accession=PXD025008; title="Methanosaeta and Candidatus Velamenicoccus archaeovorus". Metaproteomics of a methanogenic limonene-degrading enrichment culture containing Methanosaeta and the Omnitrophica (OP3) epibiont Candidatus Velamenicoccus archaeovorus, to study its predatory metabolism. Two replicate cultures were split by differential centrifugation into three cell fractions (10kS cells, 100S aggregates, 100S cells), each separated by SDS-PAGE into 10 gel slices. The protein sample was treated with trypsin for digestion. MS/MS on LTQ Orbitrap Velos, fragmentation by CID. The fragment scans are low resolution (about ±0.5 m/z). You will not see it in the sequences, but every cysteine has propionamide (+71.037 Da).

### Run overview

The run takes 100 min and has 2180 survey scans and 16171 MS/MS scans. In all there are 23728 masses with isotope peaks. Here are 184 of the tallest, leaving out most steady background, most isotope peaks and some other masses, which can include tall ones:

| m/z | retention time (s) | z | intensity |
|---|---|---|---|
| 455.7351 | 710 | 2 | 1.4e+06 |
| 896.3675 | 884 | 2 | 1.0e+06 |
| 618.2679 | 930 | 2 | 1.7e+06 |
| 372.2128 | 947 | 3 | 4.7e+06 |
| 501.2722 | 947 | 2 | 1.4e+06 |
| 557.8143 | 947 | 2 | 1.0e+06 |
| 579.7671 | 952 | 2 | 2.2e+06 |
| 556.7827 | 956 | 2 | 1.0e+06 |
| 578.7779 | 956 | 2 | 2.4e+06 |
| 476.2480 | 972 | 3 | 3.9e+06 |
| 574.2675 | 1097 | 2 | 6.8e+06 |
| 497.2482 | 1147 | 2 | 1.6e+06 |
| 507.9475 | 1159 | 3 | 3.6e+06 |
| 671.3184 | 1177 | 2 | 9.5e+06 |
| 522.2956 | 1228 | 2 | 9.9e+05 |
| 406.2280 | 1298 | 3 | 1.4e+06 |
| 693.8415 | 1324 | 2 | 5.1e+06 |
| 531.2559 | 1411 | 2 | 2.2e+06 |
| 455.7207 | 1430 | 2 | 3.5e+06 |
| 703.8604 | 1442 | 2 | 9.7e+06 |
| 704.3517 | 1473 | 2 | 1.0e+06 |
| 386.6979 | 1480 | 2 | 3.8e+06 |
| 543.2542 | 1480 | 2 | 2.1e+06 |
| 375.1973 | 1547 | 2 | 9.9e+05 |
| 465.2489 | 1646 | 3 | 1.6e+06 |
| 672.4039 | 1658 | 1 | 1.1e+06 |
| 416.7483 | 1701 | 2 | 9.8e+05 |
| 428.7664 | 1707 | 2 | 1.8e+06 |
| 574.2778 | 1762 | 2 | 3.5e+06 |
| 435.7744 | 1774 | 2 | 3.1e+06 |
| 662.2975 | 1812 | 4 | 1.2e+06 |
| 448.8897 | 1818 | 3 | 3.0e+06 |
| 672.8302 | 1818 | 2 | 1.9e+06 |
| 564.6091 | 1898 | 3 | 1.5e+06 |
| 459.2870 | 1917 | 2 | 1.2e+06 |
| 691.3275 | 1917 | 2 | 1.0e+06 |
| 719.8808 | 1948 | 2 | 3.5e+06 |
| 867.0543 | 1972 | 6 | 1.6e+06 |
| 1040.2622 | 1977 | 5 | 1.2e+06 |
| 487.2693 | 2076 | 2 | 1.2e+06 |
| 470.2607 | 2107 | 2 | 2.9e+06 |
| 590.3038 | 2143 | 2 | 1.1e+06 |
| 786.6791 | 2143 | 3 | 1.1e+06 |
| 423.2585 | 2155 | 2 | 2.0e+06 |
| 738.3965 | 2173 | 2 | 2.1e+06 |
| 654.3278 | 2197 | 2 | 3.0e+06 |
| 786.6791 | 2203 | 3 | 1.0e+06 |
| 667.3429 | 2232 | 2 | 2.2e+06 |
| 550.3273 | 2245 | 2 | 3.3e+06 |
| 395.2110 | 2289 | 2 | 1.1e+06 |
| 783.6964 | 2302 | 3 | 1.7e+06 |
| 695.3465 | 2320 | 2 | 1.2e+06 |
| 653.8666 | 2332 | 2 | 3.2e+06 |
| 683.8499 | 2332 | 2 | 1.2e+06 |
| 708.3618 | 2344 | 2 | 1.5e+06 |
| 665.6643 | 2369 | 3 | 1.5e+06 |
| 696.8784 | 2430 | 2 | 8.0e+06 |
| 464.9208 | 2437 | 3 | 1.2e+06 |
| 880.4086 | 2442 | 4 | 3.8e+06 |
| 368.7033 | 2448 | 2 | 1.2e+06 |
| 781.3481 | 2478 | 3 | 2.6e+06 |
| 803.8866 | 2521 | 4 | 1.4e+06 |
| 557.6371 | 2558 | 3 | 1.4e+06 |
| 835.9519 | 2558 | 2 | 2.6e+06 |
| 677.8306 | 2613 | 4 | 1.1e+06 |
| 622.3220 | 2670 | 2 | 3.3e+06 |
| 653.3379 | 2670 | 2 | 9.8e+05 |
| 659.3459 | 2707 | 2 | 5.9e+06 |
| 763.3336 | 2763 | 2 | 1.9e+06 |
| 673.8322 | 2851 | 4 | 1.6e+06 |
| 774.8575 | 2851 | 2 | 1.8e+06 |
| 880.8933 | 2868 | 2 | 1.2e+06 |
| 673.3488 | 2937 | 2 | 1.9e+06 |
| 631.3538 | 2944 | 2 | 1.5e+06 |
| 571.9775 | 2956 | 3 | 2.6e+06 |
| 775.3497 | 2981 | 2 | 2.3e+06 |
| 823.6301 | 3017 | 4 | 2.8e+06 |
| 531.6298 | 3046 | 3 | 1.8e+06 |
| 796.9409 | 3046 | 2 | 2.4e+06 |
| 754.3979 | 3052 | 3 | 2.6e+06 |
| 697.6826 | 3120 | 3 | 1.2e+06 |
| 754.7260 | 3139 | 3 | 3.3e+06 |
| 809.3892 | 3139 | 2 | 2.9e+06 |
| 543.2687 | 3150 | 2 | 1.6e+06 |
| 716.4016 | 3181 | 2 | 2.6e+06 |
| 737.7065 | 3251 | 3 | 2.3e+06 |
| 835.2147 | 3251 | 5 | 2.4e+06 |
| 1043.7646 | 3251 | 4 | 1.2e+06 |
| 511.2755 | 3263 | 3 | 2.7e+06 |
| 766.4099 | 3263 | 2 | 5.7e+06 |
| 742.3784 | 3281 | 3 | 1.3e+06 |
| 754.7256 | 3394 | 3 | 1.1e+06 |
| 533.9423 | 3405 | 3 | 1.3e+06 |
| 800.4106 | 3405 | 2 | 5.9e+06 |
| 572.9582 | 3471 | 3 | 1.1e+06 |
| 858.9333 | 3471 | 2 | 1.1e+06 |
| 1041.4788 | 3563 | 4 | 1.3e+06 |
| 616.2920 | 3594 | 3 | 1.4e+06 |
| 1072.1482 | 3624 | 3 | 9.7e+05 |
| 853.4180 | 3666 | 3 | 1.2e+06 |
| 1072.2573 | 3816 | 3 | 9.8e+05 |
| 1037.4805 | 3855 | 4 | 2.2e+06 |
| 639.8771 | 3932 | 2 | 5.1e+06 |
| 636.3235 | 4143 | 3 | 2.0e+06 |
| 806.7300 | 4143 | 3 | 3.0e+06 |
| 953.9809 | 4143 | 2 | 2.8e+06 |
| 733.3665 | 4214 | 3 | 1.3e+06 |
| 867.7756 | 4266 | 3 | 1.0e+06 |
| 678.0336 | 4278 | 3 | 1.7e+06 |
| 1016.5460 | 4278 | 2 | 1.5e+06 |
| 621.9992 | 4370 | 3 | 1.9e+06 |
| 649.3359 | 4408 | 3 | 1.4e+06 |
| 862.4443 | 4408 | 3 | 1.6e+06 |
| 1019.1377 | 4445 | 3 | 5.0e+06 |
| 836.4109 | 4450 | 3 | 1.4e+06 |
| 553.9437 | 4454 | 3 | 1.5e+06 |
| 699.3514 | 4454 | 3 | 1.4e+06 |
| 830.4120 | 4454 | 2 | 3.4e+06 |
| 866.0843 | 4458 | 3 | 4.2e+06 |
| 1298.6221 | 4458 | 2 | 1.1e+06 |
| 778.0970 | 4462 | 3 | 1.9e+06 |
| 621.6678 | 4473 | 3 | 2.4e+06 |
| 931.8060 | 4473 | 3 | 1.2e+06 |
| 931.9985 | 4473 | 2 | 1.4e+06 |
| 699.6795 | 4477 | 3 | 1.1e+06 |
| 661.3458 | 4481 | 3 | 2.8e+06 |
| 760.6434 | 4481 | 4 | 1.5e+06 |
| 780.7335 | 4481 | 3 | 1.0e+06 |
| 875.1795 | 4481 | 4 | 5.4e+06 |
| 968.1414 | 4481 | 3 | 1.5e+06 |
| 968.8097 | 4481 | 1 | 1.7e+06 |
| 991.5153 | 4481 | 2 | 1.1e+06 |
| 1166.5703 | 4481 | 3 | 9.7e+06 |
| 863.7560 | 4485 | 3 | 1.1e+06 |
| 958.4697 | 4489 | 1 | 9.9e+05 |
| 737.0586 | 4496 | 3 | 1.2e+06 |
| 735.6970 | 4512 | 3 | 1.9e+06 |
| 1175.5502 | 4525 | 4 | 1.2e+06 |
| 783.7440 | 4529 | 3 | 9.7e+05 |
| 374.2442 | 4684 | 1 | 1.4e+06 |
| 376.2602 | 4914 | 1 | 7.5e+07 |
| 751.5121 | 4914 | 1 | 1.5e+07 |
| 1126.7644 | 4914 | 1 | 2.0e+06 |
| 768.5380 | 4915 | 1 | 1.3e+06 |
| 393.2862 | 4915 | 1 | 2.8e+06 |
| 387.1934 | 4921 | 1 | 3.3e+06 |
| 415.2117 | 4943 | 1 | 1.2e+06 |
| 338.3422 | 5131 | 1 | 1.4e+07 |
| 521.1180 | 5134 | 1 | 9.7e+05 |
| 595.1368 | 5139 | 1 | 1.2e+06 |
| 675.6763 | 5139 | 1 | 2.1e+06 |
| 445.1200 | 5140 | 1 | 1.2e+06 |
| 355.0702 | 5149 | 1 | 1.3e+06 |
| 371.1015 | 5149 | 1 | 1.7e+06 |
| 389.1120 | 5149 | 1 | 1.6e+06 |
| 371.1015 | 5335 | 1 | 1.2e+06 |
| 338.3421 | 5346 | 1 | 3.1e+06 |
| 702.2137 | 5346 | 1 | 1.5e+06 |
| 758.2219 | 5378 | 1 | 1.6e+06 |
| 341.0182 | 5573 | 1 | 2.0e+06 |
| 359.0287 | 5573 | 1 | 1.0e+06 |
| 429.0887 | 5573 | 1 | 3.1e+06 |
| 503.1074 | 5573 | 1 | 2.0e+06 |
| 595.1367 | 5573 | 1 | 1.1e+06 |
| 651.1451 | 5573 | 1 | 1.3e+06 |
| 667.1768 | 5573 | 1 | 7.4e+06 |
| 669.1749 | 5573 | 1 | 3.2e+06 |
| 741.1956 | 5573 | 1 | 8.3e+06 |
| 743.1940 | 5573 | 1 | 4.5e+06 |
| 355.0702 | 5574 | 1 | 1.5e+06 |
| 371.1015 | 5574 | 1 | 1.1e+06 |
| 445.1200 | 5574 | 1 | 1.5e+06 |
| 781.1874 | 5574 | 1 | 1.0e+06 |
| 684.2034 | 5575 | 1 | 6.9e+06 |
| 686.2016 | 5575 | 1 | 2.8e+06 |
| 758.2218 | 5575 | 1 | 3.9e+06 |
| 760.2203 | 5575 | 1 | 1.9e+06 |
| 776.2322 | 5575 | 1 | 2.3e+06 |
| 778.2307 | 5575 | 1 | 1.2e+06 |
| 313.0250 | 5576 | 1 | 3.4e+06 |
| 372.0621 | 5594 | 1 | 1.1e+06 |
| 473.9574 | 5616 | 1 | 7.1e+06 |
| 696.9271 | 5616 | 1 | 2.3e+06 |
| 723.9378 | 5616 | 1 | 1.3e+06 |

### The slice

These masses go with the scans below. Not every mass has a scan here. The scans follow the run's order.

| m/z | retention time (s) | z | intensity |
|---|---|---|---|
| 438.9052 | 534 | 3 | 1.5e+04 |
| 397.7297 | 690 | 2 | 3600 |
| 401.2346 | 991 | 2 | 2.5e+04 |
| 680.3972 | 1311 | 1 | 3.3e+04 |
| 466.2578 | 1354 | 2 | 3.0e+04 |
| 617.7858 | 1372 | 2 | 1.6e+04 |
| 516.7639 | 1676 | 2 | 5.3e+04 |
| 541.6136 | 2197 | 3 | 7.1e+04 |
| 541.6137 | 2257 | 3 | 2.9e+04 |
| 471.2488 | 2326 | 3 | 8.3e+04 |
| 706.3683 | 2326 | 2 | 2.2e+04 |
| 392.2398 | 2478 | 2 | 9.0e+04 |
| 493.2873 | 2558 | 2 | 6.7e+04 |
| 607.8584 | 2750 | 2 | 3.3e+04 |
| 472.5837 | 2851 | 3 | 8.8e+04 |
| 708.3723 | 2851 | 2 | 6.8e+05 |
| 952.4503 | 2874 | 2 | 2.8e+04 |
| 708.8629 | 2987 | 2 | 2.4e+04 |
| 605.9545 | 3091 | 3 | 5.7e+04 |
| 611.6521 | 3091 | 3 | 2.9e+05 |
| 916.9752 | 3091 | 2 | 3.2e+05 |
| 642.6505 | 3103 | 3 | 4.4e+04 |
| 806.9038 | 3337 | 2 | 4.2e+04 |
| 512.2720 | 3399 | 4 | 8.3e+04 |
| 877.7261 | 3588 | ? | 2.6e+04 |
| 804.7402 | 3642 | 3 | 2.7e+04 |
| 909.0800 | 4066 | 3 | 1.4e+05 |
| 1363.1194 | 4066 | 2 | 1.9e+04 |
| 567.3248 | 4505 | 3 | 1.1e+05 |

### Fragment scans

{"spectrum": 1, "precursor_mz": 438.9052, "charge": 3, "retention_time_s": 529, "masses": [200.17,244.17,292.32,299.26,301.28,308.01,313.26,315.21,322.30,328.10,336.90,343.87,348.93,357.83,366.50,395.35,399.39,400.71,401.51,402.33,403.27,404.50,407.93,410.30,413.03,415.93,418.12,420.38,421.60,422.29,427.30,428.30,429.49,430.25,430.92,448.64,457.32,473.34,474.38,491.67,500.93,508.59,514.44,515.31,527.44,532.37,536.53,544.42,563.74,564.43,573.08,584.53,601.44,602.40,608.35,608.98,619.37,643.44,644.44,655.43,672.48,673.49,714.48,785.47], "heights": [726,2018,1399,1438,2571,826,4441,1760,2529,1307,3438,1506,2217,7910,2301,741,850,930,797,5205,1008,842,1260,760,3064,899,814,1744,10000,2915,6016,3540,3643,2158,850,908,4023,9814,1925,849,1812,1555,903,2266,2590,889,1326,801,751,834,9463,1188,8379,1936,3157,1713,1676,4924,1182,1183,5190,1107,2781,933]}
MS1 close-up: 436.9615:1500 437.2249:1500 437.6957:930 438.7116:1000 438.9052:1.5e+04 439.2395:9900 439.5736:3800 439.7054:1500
Proposed sequence: KVAESQAQASAPK (99%)
Fragment matches:
200.17	a2
244.17	y2
299.26	b3
301.28	y6^2
313.26	b6-18^2
315.21	y3
322.30	b6^2
336.90	y7^2
348.93	b7-18^2
357.83	b7^2
400.71	y8^2
402.33	y4
403.27	y4 13C
410.30	b4-18
457.32	b9^2
473.34	y5
474.38	y5 13C
500.93	b10^2
515.31	b5
536.53	b11^2
544.42	y11^2
601.44	y6
602.40	y6 13C
643.44	b6
644.44	b6 13C
672.48	y7
673.49	y7 13C
714.48	b7

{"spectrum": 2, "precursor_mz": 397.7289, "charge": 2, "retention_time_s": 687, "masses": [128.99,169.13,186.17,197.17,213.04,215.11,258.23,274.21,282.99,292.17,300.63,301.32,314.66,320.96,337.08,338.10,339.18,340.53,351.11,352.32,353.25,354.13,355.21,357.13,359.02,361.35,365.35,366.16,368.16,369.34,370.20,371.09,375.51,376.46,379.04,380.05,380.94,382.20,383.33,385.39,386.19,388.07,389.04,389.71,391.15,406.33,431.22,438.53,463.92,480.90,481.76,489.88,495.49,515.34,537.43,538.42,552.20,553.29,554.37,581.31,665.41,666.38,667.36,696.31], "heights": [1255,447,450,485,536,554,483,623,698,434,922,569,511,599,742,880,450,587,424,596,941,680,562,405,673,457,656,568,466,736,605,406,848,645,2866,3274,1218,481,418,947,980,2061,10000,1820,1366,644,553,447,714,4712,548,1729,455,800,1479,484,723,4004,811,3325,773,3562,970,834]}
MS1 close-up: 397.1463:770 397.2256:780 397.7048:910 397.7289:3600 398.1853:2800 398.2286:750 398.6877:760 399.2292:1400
Proposed sequence: KLFSSGR (45%); else another sequence or form (55%)
Fragment matches:
215.11	y2-17
361.35	a3
389.04	precursor-18^2
406.33	y4
553.29	y5
554.37	y5 13C
666.38	y6
667.36	y6 13C

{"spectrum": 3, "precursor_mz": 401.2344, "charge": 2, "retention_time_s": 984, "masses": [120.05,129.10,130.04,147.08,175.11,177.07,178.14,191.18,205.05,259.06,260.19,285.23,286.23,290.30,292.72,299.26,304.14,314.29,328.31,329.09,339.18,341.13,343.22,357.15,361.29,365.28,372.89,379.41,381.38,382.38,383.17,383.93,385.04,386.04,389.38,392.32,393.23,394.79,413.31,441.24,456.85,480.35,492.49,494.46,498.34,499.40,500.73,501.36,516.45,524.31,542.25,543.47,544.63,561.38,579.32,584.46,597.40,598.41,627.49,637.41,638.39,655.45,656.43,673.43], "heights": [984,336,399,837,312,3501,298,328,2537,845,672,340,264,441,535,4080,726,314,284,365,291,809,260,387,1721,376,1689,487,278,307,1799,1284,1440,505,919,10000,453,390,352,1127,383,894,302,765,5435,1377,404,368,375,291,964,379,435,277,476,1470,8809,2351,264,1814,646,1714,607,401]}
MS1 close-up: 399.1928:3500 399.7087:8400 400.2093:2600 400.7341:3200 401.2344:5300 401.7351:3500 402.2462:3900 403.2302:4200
Proposed sequence: GFVHTIK (99%)
Fragment matches:
120.05	imm F
129.10	y1-18
147.08	y1
177.07	a2
205.05	b2
260.19	y2
299.26	y5^2
304.14	b3
343.22	y3-18
361.29	y3
372.89	y6^2
392.32	precursor-18^2
441.24	b4
480.35	y4-18
498.34	y4
499.40	y4 13C
524.31	b5-18
542.25	b5
597.40	y5
598.41	y5 13C
637.41	b6-18
638.39	b6-18 13C
655.45	b6
656.43	b6 13C

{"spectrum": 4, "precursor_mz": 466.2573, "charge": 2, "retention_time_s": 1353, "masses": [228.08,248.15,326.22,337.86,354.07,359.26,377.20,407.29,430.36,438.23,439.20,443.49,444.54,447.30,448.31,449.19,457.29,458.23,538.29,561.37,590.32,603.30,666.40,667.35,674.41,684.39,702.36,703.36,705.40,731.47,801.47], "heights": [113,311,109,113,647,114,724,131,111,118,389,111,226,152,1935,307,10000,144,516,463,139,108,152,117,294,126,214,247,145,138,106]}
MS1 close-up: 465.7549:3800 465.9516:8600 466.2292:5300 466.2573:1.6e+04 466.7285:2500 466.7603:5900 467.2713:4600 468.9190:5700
Proposed sequence: QELLAETK (99%)
Fragment matches:
248.15	y2
354.07	b3-17
377.20	y3
448.31	y4
449.19	y4 13C
457.29	precursor-18^2
538.29	b5-17
561.37	y5
674.41	y6
684.39	b6

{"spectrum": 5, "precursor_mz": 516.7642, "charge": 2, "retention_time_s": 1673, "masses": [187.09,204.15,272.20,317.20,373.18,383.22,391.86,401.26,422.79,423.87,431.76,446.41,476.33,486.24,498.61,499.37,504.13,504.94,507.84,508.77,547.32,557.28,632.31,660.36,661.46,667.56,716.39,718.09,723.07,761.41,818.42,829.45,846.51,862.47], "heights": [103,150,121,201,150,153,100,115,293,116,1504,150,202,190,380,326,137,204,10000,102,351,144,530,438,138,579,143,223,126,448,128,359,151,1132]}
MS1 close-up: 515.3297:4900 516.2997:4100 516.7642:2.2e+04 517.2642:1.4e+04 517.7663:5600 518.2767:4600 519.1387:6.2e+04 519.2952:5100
Proposed sequence: GLTEDAEIGK (99%)
Fragment matches:
204.15	y2
317.20	y3
422.79	y8-18^2
431.76	y8^2
507.84	precursor-18^2
632.31	y6
716.39	b7
761.41	y7
829.45	b8
862.47	y8

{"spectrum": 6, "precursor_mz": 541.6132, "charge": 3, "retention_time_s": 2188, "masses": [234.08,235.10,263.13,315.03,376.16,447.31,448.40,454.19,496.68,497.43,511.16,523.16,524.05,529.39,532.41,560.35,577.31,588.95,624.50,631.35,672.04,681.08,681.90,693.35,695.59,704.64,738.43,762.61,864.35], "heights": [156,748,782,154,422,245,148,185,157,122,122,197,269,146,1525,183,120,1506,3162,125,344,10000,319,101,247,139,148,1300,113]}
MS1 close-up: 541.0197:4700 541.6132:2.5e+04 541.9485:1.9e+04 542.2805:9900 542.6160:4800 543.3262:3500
Proposed sequence: VYLALAKDGDEVDSK (99%)
Fragment matches:
235.10	a2
263.13	b2
376.16	b3
447.31	b4
532.41	y10^2
588.95	y11^2
624.50	y12^2
672.04	y13-18^2
681.08	y13^2
695.59	b13^2
762.61	y14^2
864.35	y8

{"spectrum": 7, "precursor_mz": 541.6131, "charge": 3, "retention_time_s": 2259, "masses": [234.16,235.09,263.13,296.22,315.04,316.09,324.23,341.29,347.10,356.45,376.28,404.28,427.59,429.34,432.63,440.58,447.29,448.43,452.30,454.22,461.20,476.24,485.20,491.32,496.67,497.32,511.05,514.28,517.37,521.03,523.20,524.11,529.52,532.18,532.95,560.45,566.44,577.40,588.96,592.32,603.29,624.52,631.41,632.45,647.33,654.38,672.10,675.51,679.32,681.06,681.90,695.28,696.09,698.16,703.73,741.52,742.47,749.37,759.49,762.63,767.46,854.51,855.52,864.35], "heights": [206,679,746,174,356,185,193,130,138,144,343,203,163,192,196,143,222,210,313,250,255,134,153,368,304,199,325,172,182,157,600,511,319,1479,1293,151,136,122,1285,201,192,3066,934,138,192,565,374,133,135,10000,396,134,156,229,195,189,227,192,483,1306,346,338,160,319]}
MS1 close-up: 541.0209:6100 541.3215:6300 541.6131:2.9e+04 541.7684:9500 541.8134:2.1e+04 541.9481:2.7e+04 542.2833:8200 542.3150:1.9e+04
The same precursor as scan 6. Recurring here: scan 6's b3, b4, y8, y10^2, y11^2, y12^2, y13^2 and y14^2.
Proposed sequence: VYLALAKDGDEVDSK (99%)
Fragment matches:
234.16	y2
235.09	a2
263.13	b2
376.28	b3
447.29	b4
496.67	y9^2
532.18	y10^2
588.96	y11^2
624.52	y12^2
631.41	b6
632.45	b6 13C
681.06	y13^2
742.47	b7-17
759.49	b7
762.63	y14^2
864.35	y8

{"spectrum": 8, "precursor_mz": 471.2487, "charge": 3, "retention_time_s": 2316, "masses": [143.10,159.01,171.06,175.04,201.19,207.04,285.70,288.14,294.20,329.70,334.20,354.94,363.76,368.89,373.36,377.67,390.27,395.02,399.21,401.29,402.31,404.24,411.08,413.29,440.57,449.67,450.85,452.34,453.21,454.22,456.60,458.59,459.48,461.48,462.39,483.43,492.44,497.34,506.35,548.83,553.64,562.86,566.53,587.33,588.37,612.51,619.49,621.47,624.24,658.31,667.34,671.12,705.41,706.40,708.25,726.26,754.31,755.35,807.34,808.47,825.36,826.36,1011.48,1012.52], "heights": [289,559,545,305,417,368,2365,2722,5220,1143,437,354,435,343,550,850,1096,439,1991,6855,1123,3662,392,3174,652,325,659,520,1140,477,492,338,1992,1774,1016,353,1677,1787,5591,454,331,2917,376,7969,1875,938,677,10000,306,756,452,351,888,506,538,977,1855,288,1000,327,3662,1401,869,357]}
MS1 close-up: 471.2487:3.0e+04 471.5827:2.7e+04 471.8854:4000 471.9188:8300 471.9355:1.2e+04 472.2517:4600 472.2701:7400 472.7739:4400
Proposed sequence: AVTHEESAWILR (99%)
Fragment matches:
143.10	a2
159.01	imm W
171.06	b2
175.04	y1
201.19	y3^2
288.14	y2
294.20	y4^2
329.70	y5^2
334.20	b6^2
373.36	y6^2
377.67	b7^2
401.29	y3
402.31	y3 13C
404.24	b8-18^2
413.29	b8^2
497.34	b9-18^2
506.35	b9^2
562.86	b10^2
587.33	y4
588.37	y4 13C
612.51	y10-18^2
619.49	b11^2
621.47	y10^2
658.31	y5
667.34	b6
754.31	b7
755.35	b7 13C
807.34	b8-18
808.47	b8-18 13C
825.36	b8
826.36	b8 13C
1011.48	b9
1012.52	b9 13C

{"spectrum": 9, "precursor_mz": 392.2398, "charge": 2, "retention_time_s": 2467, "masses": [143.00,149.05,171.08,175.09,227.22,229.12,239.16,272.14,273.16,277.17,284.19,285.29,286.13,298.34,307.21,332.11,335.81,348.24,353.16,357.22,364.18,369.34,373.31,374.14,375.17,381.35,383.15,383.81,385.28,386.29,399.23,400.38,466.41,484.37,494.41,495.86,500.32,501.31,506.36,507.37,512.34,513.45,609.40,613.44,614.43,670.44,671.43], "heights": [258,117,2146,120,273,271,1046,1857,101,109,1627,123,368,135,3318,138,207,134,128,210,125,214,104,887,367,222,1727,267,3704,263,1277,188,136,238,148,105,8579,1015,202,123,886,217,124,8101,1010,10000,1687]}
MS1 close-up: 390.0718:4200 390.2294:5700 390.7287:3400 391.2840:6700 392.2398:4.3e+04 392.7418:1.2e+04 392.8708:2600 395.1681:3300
Proposed sequence: IGLDLPR (99%)
Fragment matches:
143.00	a2
171.08	b2
272.14	y2
284.19	b3
307.21	y5^2
335.81	y6^2
381.35	b4-18
383.15	precursor-18^2
385.28	y3
386.29	y3 13C
399.23	b4
400.38	b4 13C
484.37	a5
500.32	y4
501.31	y4 13C
512.34	b5
513.45	b5 13C
609.40	b6
613.44	y5
614.43	y5 13C
670.44	y6
671.43	y6 13C

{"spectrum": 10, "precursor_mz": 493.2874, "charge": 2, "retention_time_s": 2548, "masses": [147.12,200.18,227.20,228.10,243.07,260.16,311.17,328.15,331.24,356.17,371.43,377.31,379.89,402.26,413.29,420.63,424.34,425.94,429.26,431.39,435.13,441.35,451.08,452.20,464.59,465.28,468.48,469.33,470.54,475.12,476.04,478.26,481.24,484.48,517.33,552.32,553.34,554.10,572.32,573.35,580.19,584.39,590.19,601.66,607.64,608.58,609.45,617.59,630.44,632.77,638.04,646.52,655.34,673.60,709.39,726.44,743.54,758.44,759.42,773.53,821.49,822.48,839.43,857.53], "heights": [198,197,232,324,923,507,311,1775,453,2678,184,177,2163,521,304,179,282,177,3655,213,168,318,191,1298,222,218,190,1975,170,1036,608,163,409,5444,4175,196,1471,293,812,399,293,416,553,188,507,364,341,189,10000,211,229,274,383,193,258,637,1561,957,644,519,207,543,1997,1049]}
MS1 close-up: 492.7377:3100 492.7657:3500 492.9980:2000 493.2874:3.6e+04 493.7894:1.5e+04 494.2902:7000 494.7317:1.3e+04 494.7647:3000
Proposed sequence: GANLLDAAIK (99%)
Fragment matches:
147.12	y1
243.07	b3
260.16	y2
328.15	a4
331.24	y3
356.17	b4
402.26	y4
429.26	y8^2
452.20	b5-17
469.33	b5
484.48	precursor-18^2
517.33	y5
584.39	b6
630.44	y6
655.34	b7
709.39	b8-17
743.54	y7
821.49	b9-18
822.48	b9-17
839.43	b9
857.53	y8

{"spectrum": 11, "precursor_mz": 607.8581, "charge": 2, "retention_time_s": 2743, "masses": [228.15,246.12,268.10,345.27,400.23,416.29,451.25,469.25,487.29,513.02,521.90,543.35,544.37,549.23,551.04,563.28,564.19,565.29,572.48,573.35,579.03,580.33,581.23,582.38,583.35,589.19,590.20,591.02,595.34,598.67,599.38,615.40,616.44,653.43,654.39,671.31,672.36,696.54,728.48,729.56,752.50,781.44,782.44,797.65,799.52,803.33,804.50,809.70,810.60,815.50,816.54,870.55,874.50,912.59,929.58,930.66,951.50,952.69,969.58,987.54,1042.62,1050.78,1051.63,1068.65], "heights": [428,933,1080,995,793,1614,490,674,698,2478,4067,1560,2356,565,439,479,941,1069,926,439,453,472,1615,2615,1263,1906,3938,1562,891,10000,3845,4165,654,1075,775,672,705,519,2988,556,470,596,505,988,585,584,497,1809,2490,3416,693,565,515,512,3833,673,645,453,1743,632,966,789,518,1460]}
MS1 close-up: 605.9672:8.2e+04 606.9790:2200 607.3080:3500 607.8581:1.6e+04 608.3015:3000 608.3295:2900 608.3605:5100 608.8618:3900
Proposed sequence: ATLNSLAQAVVK (99%)
Fragment matches:
228.15	y2-18
246.12	y2
268.10	b3-18
345.27	y3
400.23	b4
416.29	y4
469.25	b5-18
487.29	b5
513.02	y10-18^2
521.90	y10^2
544.37	y5
572.48	y11^2
582.38	b6-18
598.67	precursor-18^2
615.40	y6
616.44	y6 13C
653.43	b7-18
671.31	b7
728.48	y7
729.56	y7 13C
781.44	b8-18
799.52	b8
815.50	y8
816.54	y8 13C
870.55	b9
912.59	y9-17
929.58	y9
930.66	y9 13C
951.50	b10-18
952.69	b10-18 13C
969.58	b10
1042.62	y10
1068.65	b11

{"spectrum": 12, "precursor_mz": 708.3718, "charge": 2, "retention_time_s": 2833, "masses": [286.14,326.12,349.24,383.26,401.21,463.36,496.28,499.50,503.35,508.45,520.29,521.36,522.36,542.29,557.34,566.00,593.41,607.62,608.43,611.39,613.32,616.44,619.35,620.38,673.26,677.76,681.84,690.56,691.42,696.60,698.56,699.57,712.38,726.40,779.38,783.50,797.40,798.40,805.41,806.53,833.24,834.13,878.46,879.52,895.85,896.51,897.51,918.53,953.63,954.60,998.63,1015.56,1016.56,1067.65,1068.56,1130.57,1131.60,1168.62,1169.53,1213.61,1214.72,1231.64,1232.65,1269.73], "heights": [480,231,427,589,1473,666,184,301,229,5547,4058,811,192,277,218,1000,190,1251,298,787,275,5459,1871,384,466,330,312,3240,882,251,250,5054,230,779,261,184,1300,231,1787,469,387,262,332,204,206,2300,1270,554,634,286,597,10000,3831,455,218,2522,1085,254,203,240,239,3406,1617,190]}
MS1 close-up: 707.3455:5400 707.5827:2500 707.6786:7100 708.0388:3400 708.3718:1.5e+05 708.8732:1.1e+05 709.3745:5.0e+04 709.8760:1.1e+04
Proposed sequence: AITDPLDAVGNTTK (99%)
Fragment matches:
286.14	b3
349.24	y3
383.26	b4-18
401.21	b4
463.36	y4
503.35	y5-17
508.45	y10^2
520.29	y5
521.36	y5 13C
566.00	y11^2
593.41	b6-18
607.62	y12-18^2
611.39	b6
616.44	y12^2
619.35	y6
620.38	y6 13C
690.56	y7
691.42	y7 13C
699.57	precursor-18^2
726.40	b7
779.38	b8-18
797.40	b8
798.40	b8 13C
805.41	y8
806.53	y8 13C
878.46	b9-18
879.52	b9-18 13C
896.51	b9
897.51	b9 13C
918.53	y9
953.63	b10
954.60	b10 13C
998.63	y10-17
1015.56	y10
1016.56	y10 13C
1067.65	b11
1068.56	b11 13C
1130.57	y11
1131.60	y11 13C
1168.62	b12
1169.53	b12 13C
1213.61	y12-18
1231.64	y12
1232.65	y12 13C
1269.73	b13

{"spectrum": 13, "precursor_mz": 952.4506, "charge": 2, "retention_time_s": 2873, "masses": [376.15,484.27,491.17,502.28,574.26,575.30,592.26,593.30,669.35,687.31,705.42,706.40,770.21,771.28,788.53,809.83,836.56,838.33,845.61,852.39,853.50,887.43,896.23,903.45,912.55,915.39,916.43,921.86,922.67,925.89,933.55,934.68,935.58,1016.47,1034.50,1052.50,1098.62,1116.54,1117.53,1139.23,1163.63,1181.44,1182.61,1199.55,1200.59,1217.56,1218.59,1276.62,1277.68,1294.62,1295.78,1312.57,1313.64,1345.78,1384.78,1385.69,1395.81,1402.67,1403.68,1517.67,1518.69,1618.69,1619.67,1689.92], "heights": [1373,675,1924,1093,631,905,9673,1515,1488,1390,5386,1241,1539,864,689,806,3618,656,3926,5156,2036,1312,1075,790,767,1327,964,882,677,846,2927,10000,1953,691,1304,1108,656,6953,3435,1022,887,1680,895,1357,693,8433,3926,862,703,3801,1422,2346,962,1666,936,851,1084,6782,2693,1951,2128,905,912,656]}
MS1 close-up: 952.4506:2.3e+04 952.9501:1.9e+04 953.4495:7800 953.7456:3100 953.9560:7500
Proposed sequence: LTATDGQTYTFITDNDK (99%)
Fragment matches:
376.15	y3
484.27	b5-18
491.17	y4
502.28	b5
574.26	y5-18
575.30	y5-17
592.26	y5
593.30	y5 13C
669.35	b7-18
687.31	b7
705.42	y6
706.40	y6 13C
788.53	b8
809.83	y14^2
836.56	y15-18^2
845.61	y15^2
852.39	y7
853.50	y7 13C
896.23	y16^2
1034.50	b10-18
1052.50	b10
1098.62	y9-18
1116.54	y9
1117.53	y9 13C
1199.55	b11
1217.56	y10
1218.59	y10 13C
1294.62	b12-18
1295.78	b12-18 13C
1312.57	b12
1313.64	b12 13C
1402.67	y12
1403.68	y12 13C
1517.67	y13
1518.69	y13 13C
1618.69	y14
1619.67	y14 13C
1689.92	y15

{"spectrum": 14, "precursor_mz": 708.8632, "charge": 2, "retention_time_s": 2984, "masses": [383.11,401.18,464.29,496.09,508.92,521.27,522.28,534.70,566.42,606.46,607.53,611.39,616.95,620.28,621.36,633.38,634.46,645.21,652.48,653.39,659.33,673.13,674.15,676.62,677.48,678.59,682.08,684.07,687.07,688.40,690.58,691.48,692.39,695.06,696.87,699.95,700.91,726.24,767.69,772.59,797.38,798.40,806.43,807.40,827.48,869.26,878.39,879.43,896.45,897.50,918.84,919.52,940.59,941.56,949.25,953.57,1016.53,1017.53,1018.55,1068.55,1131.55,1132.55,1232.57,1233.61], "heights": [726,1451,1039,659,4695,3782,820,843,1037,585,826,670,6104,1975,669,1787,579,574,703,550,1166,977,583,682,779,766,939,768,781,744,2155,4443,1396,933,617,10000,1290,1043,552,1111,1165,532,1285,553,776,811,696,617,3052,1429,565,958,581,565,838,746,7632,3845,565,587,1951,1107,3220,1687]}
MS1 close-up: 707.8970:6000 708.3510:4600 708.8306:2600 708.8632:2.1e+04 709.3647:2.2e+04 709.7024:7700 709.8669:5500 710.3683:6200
Compared with scan 12, the neutral mass is about 0.98 Da heavier. The peaks in common include scan 12's b4, b6, b7, b8, b9, b10, y10^2 and y11^2.
Proposed sequence: AITDPLDAVGN(+0.98)TTK (98%)
Fragment matches:
383.11	b4-18
401.18	b4
464.29	y4
508.92	y10^2
521.27	y5
522.28	y5 13C
566.42	y11^2
611.39	b6
616.95	y12^2
620.28	y6
621.36	y6 13C
691.48	y7
692.39	y7 13C
699.95	precursor-18^2
726.24	b7
797.38	b8
798.40	b8 13C
806.43	y8
807.40	y8 13C
878.39	b9-18
896.45	b9
897.50	b9 13C
919.52	y9
953.57	b10
1016.53	y10
1017.53	y10 13C
1068.55	b11
1131.55	y11
1132.55	y11 13C
1232.57	y12
1233.61	y12 13C

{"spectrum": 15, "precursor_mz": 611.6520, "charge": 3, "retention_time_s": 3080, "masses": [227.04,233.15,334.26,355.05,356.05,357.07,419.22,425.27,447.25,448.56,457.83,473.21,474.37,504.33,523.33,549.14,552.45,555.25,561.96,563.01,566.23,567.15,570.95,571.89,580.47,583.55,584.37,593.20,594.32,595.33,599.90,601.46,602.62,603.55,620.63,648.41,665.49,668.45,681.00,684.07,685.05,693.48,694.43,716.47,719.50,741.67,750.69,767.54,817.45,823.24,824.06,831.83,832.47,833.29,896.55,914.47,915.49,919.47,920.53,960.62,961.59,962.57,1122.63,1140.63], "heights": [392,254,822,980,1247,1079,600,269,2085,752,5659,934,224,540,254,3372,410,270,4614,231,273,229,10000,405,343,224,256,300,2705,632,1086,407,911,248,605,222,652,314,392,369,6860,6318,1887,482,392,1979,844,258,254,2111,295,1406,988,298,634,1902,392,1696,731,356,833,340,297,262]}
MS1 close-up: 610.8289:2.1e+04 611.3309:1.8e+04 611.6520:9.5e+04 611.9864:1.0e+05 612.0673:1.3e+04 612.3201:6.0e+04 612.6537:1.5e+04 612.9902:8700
Proposed sequence: VAYIFVPEPTDQPTQK (99%)
Fragment matches:
334.26	b3
419.22	a4
447.25	b4
457.83	y8^2
473.21	y4
474.37	y4 13C
561.96	y10-18^2
570.95	y10^2
584.37	y5-17
594.32	b5
595.33	b5 13C
601.46	y5
681.00	b12^2
685.05	y12-18^2
693.48	b6
694.43	b6 13C
716.47	y6
750.69	y13^2
817.45	y7
831.83	y14^2
914.47	y8
915.49	y8 13C
919.47	b8
920.53	b8 13C
1140.63	y10

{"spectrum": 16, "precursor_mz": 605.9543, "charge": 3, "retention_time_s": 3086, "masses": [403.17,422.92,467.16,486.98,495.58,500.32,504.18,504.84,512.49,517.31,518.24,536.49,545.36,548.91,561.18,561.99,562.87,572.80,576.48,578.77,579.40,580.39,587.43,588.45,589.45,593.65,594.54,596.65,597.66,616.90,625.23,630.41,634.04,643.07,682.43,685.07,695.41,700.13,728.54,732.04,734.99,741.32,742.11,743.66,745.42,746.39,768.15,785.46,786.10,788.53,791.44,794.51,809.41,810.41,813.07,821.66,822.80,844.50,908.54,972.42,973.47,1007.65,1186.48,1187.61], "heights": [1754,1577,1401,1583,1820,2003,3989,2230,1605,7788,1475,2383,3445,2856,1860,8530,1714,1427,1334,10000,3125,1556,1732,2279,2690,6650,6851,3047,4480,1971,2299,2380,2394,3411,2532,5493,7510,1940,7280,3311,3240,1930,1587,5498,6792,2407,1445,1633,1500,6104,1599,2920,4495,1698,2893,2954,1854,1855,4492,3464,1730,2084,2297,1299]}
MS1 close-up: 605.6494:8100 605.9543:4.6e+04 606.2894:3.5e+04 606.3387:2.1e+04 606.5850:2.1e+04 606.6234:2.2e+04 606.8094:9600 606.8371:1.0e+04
Proposed sequence: SSGVYDTVYVDLNNNR (99%)
Fragment matches:
403.17	y3
422.92	y7^2
486.98	b9^2
500.32	y4-17
504.18	y8^2
517.31	y4
518.24	y4 13C
536.49	b10^2
593.65	b11^2
630.41	y5
743.66	y12^2
745.42	y6
746.39	y6 13C
791.44	b8-18
809.41	b8
810.41	b8 13C
821.66	y14^2 or b15^2
844.50	y7
972.42	b9
973.47	b9 13C
1007.65	y8
1186.48	b11
1187.61	b11 13C

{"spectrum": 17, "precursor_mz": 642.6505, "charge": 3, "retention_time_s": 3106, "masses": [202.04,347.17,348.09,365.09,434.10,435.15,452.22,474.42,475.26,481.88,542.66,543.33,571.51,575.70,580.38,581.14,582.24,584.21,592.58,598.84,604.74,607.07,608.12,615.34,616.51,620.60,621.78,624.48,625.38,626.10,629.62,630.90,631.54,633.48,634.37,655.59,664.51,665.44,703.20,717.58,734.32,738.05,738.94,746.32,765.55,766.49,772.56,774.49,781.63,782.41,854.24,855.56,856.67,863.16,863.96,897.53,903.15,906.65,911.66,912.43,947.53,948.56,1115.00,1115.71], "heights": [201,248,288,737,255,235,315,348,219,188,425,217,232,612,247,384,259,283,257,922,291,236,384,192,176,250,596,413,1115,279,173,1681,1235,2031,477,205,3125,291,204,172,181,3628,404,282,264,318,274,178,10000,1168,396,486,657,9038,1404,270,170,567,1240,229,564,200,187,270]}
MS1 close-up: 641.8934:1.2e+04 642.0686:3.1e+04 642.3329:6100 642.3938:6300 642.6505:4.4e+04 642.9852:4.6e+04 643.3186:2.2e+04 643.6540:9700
Proposed sequence: NSYSFGSVHPIFDTVQK (98%)
Fragment matches:
202.04	b2
347.17	b3-18
348.09	b3-17
365.09	b3
434.10	b4-18
452.22	b4
474.42	y8^2
542.66	y9^2
581.14	b5-18
592.58	y10^2
664.51	y12^2
738.05	y13^2
781.63	y14^2
863.16	y15^2
906.65	y16^2
947.53	y8
948.56	y8 13C

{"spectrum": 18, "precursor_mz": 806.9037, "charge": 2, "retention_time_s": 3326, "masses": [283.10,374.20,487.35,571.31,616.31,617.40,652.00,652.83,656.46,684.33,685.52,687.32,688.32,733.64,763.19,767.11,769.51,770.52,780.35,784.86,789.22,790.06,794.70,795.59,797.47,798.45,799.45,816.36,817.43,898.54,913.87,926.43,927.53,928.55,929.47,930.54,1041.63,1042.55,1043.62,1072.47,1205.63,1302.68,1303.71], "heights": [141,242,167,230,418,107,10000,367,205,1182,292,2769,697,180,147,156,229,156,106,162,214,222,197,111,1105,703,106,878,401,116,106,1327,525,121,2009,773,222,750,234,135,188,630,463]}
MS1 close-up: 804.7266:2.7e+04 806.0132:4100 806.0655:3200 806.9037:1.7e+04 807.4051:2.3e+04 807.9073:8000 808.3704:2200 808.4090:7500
Proposed sequence: FYPYIIEPSGGVDR (99%)
Fragment matches:
283.10	a2
571.31	b4
652.00	y12^2
656.46	a5
684.33	b5
685.52	b5 13C
687.32	y7
688.32	y7 13C
769.51	a6
797.47	b6
816.36	y8
817.43	y8 13C
926.43	b7
927.53	b7 13C
929.47	y9
930.54	y9 13C
1042.55	y10
1043.62	y10 13C
1302.68	y12
1303.71	y12 13C

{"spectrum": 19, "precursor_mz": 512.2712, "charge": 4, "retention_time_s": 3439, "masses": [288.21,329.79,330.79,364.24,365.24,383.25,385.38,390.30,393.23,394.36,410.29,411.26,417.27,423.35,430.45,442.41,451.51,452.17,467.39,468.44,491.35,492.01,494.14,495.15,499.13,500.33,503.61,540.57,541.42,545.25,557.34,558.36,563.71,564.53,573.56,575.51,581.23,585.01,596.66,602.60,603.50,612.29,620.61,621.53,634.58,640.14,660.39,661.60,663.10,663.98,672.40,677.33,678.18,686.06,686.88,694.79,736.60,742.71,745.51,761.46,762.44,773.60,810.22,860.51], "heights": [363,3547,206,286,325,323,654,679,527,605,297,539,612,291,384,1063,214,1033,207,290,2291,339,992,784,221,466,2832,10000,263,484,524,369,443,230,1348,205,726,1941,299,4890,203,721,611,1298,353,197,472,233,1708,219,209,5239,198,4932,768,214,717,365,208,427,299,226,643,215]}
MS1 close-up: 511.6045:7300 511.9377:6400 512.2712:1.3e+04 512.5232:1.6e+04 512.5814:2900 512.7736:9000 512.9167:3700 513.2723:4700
Proposed sequence: QLSVFFGVHEDEIKELR (99%)
Fragment matches:
288.21	y2
329.79	y5^2
417.27	y3
442.41	y11^3
452.17	y7^2
491.35	y12^3
540.57	y13^3
545.25	y4
585.01	y9^2
602.60	y15^3
621.53	b11-18^2
663.10	y11^2
686.06	b12-18^2

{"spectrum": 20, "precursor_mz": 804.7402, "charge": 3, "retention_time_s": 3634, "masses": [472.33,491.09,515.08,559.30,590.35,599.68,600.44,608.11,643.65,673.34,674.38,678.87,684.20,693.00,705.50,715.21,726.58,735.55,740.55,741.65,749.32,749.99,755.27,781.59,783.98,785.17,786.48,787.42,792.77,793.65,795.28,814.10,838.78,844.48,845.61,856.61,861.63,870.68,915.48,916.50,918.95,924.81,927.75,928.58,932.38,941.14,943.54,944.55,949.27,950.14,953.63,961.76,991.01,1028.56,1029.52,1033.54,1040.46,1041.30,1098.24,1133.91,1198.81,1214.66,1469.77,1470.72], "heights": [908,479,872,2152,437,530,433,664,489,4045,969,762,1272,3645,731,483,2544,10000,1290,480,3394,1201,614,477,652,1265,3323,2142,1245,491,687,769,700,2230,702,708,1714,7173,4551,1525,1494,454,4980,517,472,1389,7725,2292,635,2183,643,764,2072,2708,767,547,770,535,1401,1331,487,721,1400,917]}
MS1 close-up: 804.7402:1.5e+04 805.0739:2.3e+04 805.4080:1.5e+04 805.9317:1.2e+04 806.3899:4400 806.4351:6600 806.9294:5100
Proposed sequence: SWSLEKEAPIGWIEINPEDAK (99%)
Fragment matches:
515.08	b9^2 or y9^2
559.30	y5
608.11	y10^2
673.34	y6
674.38	y6 13C
693.00	y12^2 or b12^2
740.55	b13-18^2
749.32	b13^2
786.48	y7
787.42	y7 13C
814.10	b14^2
861.63	b15-18^2
870.68	b15^2
915.48	y8
916.50	y8 13C
918.95	b16-17^2 or b16-18^2
927.75	b16^2
1028.56	y9 or b9
1040.46	b18^2
1098.24	b19^2
1133.91	b20^2
1214.66	y10

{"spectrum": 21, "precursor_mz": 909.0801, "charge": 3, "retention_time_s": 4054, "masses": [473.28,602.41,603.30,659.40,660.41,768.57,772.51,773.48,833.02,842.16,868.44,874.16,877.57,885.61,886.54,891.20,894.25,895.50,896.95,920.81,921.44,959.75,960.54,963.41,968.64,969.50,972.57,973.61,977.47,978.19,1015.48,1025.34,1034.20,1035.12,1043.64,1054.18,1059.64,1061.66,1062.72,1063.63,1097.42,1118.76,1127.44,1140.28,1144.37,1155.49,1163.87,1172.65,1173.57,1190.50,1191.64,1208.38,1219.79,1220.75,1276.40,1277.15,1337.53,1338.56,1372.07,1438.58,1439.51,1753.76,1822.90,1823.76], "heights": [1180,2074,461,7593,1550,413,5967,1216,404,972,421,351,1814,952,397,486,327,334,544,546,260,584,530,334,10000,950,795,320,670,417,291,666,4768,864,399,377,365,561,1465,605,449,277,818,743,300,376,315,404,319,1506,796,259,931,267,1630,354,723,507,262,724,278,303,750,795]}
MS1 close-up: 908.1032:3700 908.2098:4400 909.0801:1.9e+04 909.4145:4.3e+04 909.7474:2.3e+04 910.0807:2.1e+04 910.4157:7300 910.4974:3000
Proposed sequence: YFAGYNDETEFTDEASIIGEGQLR (99%)
Fragment matches:
473.28	y4
602.41	y5
603.30	y5 13C
659.40	y6
660.41	y6 13C
772.51	y7
773.48	y7 13C
842.16	b14^2
877.57	b15^2
885.61	y8
886.54	y8 13C
920.81	b16^2
968.64	b17-18^2
972.57	y9
973.61	y9 13C
977.47	b17^2
1034.20	b18^2
1043.64	y10
1062.72	y19^2 or b19^2
1127.44	b20^2
1155.49	b21^2
1190.50	b10
1191.64	b10 13C
1208.38	y22^2
1219.79	b22^2
1276.40	b23^2
1337.53	b11
1338.56	b11 13C
1438.58	b12
1439.51	b12 13C
1753.76	b15

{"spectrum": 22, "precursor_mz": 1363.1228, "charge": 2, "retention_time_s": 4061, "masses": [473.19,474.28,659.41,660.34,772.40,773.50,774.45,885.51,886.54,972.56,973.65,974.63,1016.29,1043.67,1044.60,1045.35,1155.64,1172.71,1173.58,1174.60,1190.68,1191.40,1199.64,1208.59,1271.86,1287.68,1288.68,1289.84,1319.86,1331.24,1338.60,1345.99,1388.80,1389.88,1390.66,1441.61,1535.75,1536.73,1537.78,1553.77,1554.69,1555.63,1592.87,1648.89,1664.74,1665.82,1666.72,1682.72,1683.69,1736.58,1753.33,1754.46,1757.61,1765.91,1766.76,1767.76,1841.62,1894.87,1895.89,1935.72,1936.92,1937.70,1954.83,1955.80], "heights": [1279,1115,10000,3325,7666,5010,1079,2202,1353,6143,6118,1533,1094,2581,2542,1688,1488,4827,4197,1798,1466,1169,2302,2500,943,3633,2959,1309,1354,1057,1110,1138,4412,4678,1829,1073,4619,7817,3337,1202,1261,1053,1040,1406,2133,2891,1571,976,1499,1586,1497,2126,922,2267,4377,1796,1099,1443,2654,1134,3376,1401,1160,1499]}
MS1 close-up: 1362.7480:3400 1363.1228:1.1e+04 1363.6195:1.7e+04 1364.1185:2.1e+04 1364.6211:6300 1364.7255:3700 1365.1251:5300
The same neutral mass as scan 21, in a different charge state and at about the same time. Shared peaks include scan 21's y4, y6, y7, y8, y9 and y10.
Proposed sequence: YFAGYNDETEFTDEASIIGEGQLR (99%)
Fragment matches:
473.19	y4
659.41	y6
660.34	y6 13C
772.40	y7
885.51	y8
886.54	y8 13C
972.56	y9
1043.67	y10
1155.64	y11-17
1172.71	y11 or y21^2
1287.68	y12
1288.68	y12 13C
1388.80	y13
1389.88	y13 13C
1535.75	y14
1553.77	b13
1554.69	b13 13C
1664.74	y15 or b14-18
1682.72	b14
1765.91	y16
1894.87	y17

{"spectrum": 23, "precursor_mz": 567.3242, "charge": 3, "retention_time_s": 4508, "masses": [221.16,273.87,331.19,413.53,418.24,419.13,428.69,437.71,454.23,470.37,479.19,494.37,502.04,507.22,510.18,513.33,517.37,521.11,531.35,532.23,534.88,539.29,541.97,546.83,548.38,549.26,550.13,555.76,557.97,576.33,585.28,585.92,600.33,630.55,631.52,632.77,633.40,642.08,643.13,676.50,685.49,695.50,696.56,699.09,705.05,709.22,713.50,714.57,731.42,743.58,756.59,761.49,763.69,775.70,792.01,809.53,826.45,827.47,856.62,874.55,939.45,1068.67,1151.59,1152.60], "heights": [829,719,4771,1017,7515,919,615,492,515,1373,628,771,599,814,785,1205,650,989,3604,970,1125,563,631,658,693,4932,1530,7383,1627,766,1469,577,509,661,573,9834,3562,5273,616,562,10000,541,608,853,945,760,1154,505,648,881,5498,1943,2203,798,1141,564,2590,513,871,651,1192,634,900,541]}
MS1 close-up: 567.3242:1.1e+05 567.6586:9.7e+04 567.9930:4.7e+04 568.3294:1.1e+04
Proposed sequence: VADINSLLIETISGVR (99%)
Fragment matches:
331.19	y3
418.24	y4
419.13	y4 13C
437.71	y8^2
470.37	b9^2
494.37	y9^2
513.33	b5
531.35	y5
532.23	y5 13C
534.88	b10^2
541.97	y10-18^2
576.33	b11-18^2
585.28	b11^2 or y11-18^2
600.33	b6
632.77	b12-18^2
642.08	b12^2
676.50	b13-18^2
685.49	b13^2
699.09	y13-18^2
705.05	b14-18^2
713.50	b7
714.57	b7 13C
756.59	y14-18^2
761.49	y7
763.69	b15^2
792.01	y15-18^2
826.45	b8
827.47	b8 13C
874.55	y8
939.45	b9
1068.67	b10
1151.59	b11-18

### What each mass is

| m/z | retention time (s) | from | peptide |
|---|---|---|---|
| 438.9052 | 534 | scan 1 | KVAESQAQASAPK |
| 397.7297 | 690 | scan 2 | KLFSSGR (only a guess) |
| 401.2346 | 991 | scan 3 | GFVHTIK |
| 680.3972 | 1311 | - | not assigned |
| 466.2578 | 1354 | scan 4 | QELLAETK |
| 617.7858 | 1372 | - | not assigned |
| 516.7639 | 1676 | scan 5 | GLTEDAEIGK |
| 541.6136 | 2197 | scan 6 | VYLALAKDGDEVDSK |
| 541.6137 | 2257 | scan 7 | VYLALAKDGDEVDSK |
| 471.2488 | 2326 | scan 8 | AVTHEESAWILR |
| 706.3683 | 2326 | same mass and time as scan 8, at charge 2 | AVTHEESAWILR |
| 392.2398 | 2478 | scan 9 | IGLDLPR |
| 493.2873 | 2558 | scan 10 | GANLLDAAIK |
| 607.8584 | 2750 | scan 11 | ATLNSLAQAVVK |
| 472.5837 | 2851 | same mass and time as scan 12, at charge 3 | AITDPLDAVGNTTK |
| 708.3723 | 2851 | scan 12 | AITDPLDAVGNTTK |
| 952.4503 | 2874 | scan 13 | LTATDGQTYTFITDNDK |
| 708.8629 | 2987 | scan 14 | AITDPLDAVGN(+0.98)TTK |
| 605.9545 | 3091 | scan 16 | SSGVYDTVYVDLNNNR |
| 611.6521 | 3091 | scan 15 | VAYIFVPEPTDQPTQK |
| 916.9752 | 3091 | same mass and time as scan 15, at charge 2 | VAYIFVPEPTDQPTQK |
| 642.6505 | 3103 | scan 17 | NSYSFGSVHPIFDTVQK |
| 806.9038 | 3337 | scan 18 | FYPYIIEPSGGVDR |
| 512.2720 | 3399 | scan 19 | QLSVFFGVHEDEIKELR |
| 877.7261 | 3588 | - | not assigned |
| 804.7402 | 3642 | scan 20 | SWSLEKEAPIGWIEINPEDAK |
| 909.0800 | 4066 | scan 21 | YFAGYNDETEFTDEASIIGEGQLR |
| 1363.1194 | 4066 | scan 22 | YFAGYNDETEFTDEASIIGEGQLR |
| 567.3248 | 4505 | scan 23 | VADINSLLIETISGVR |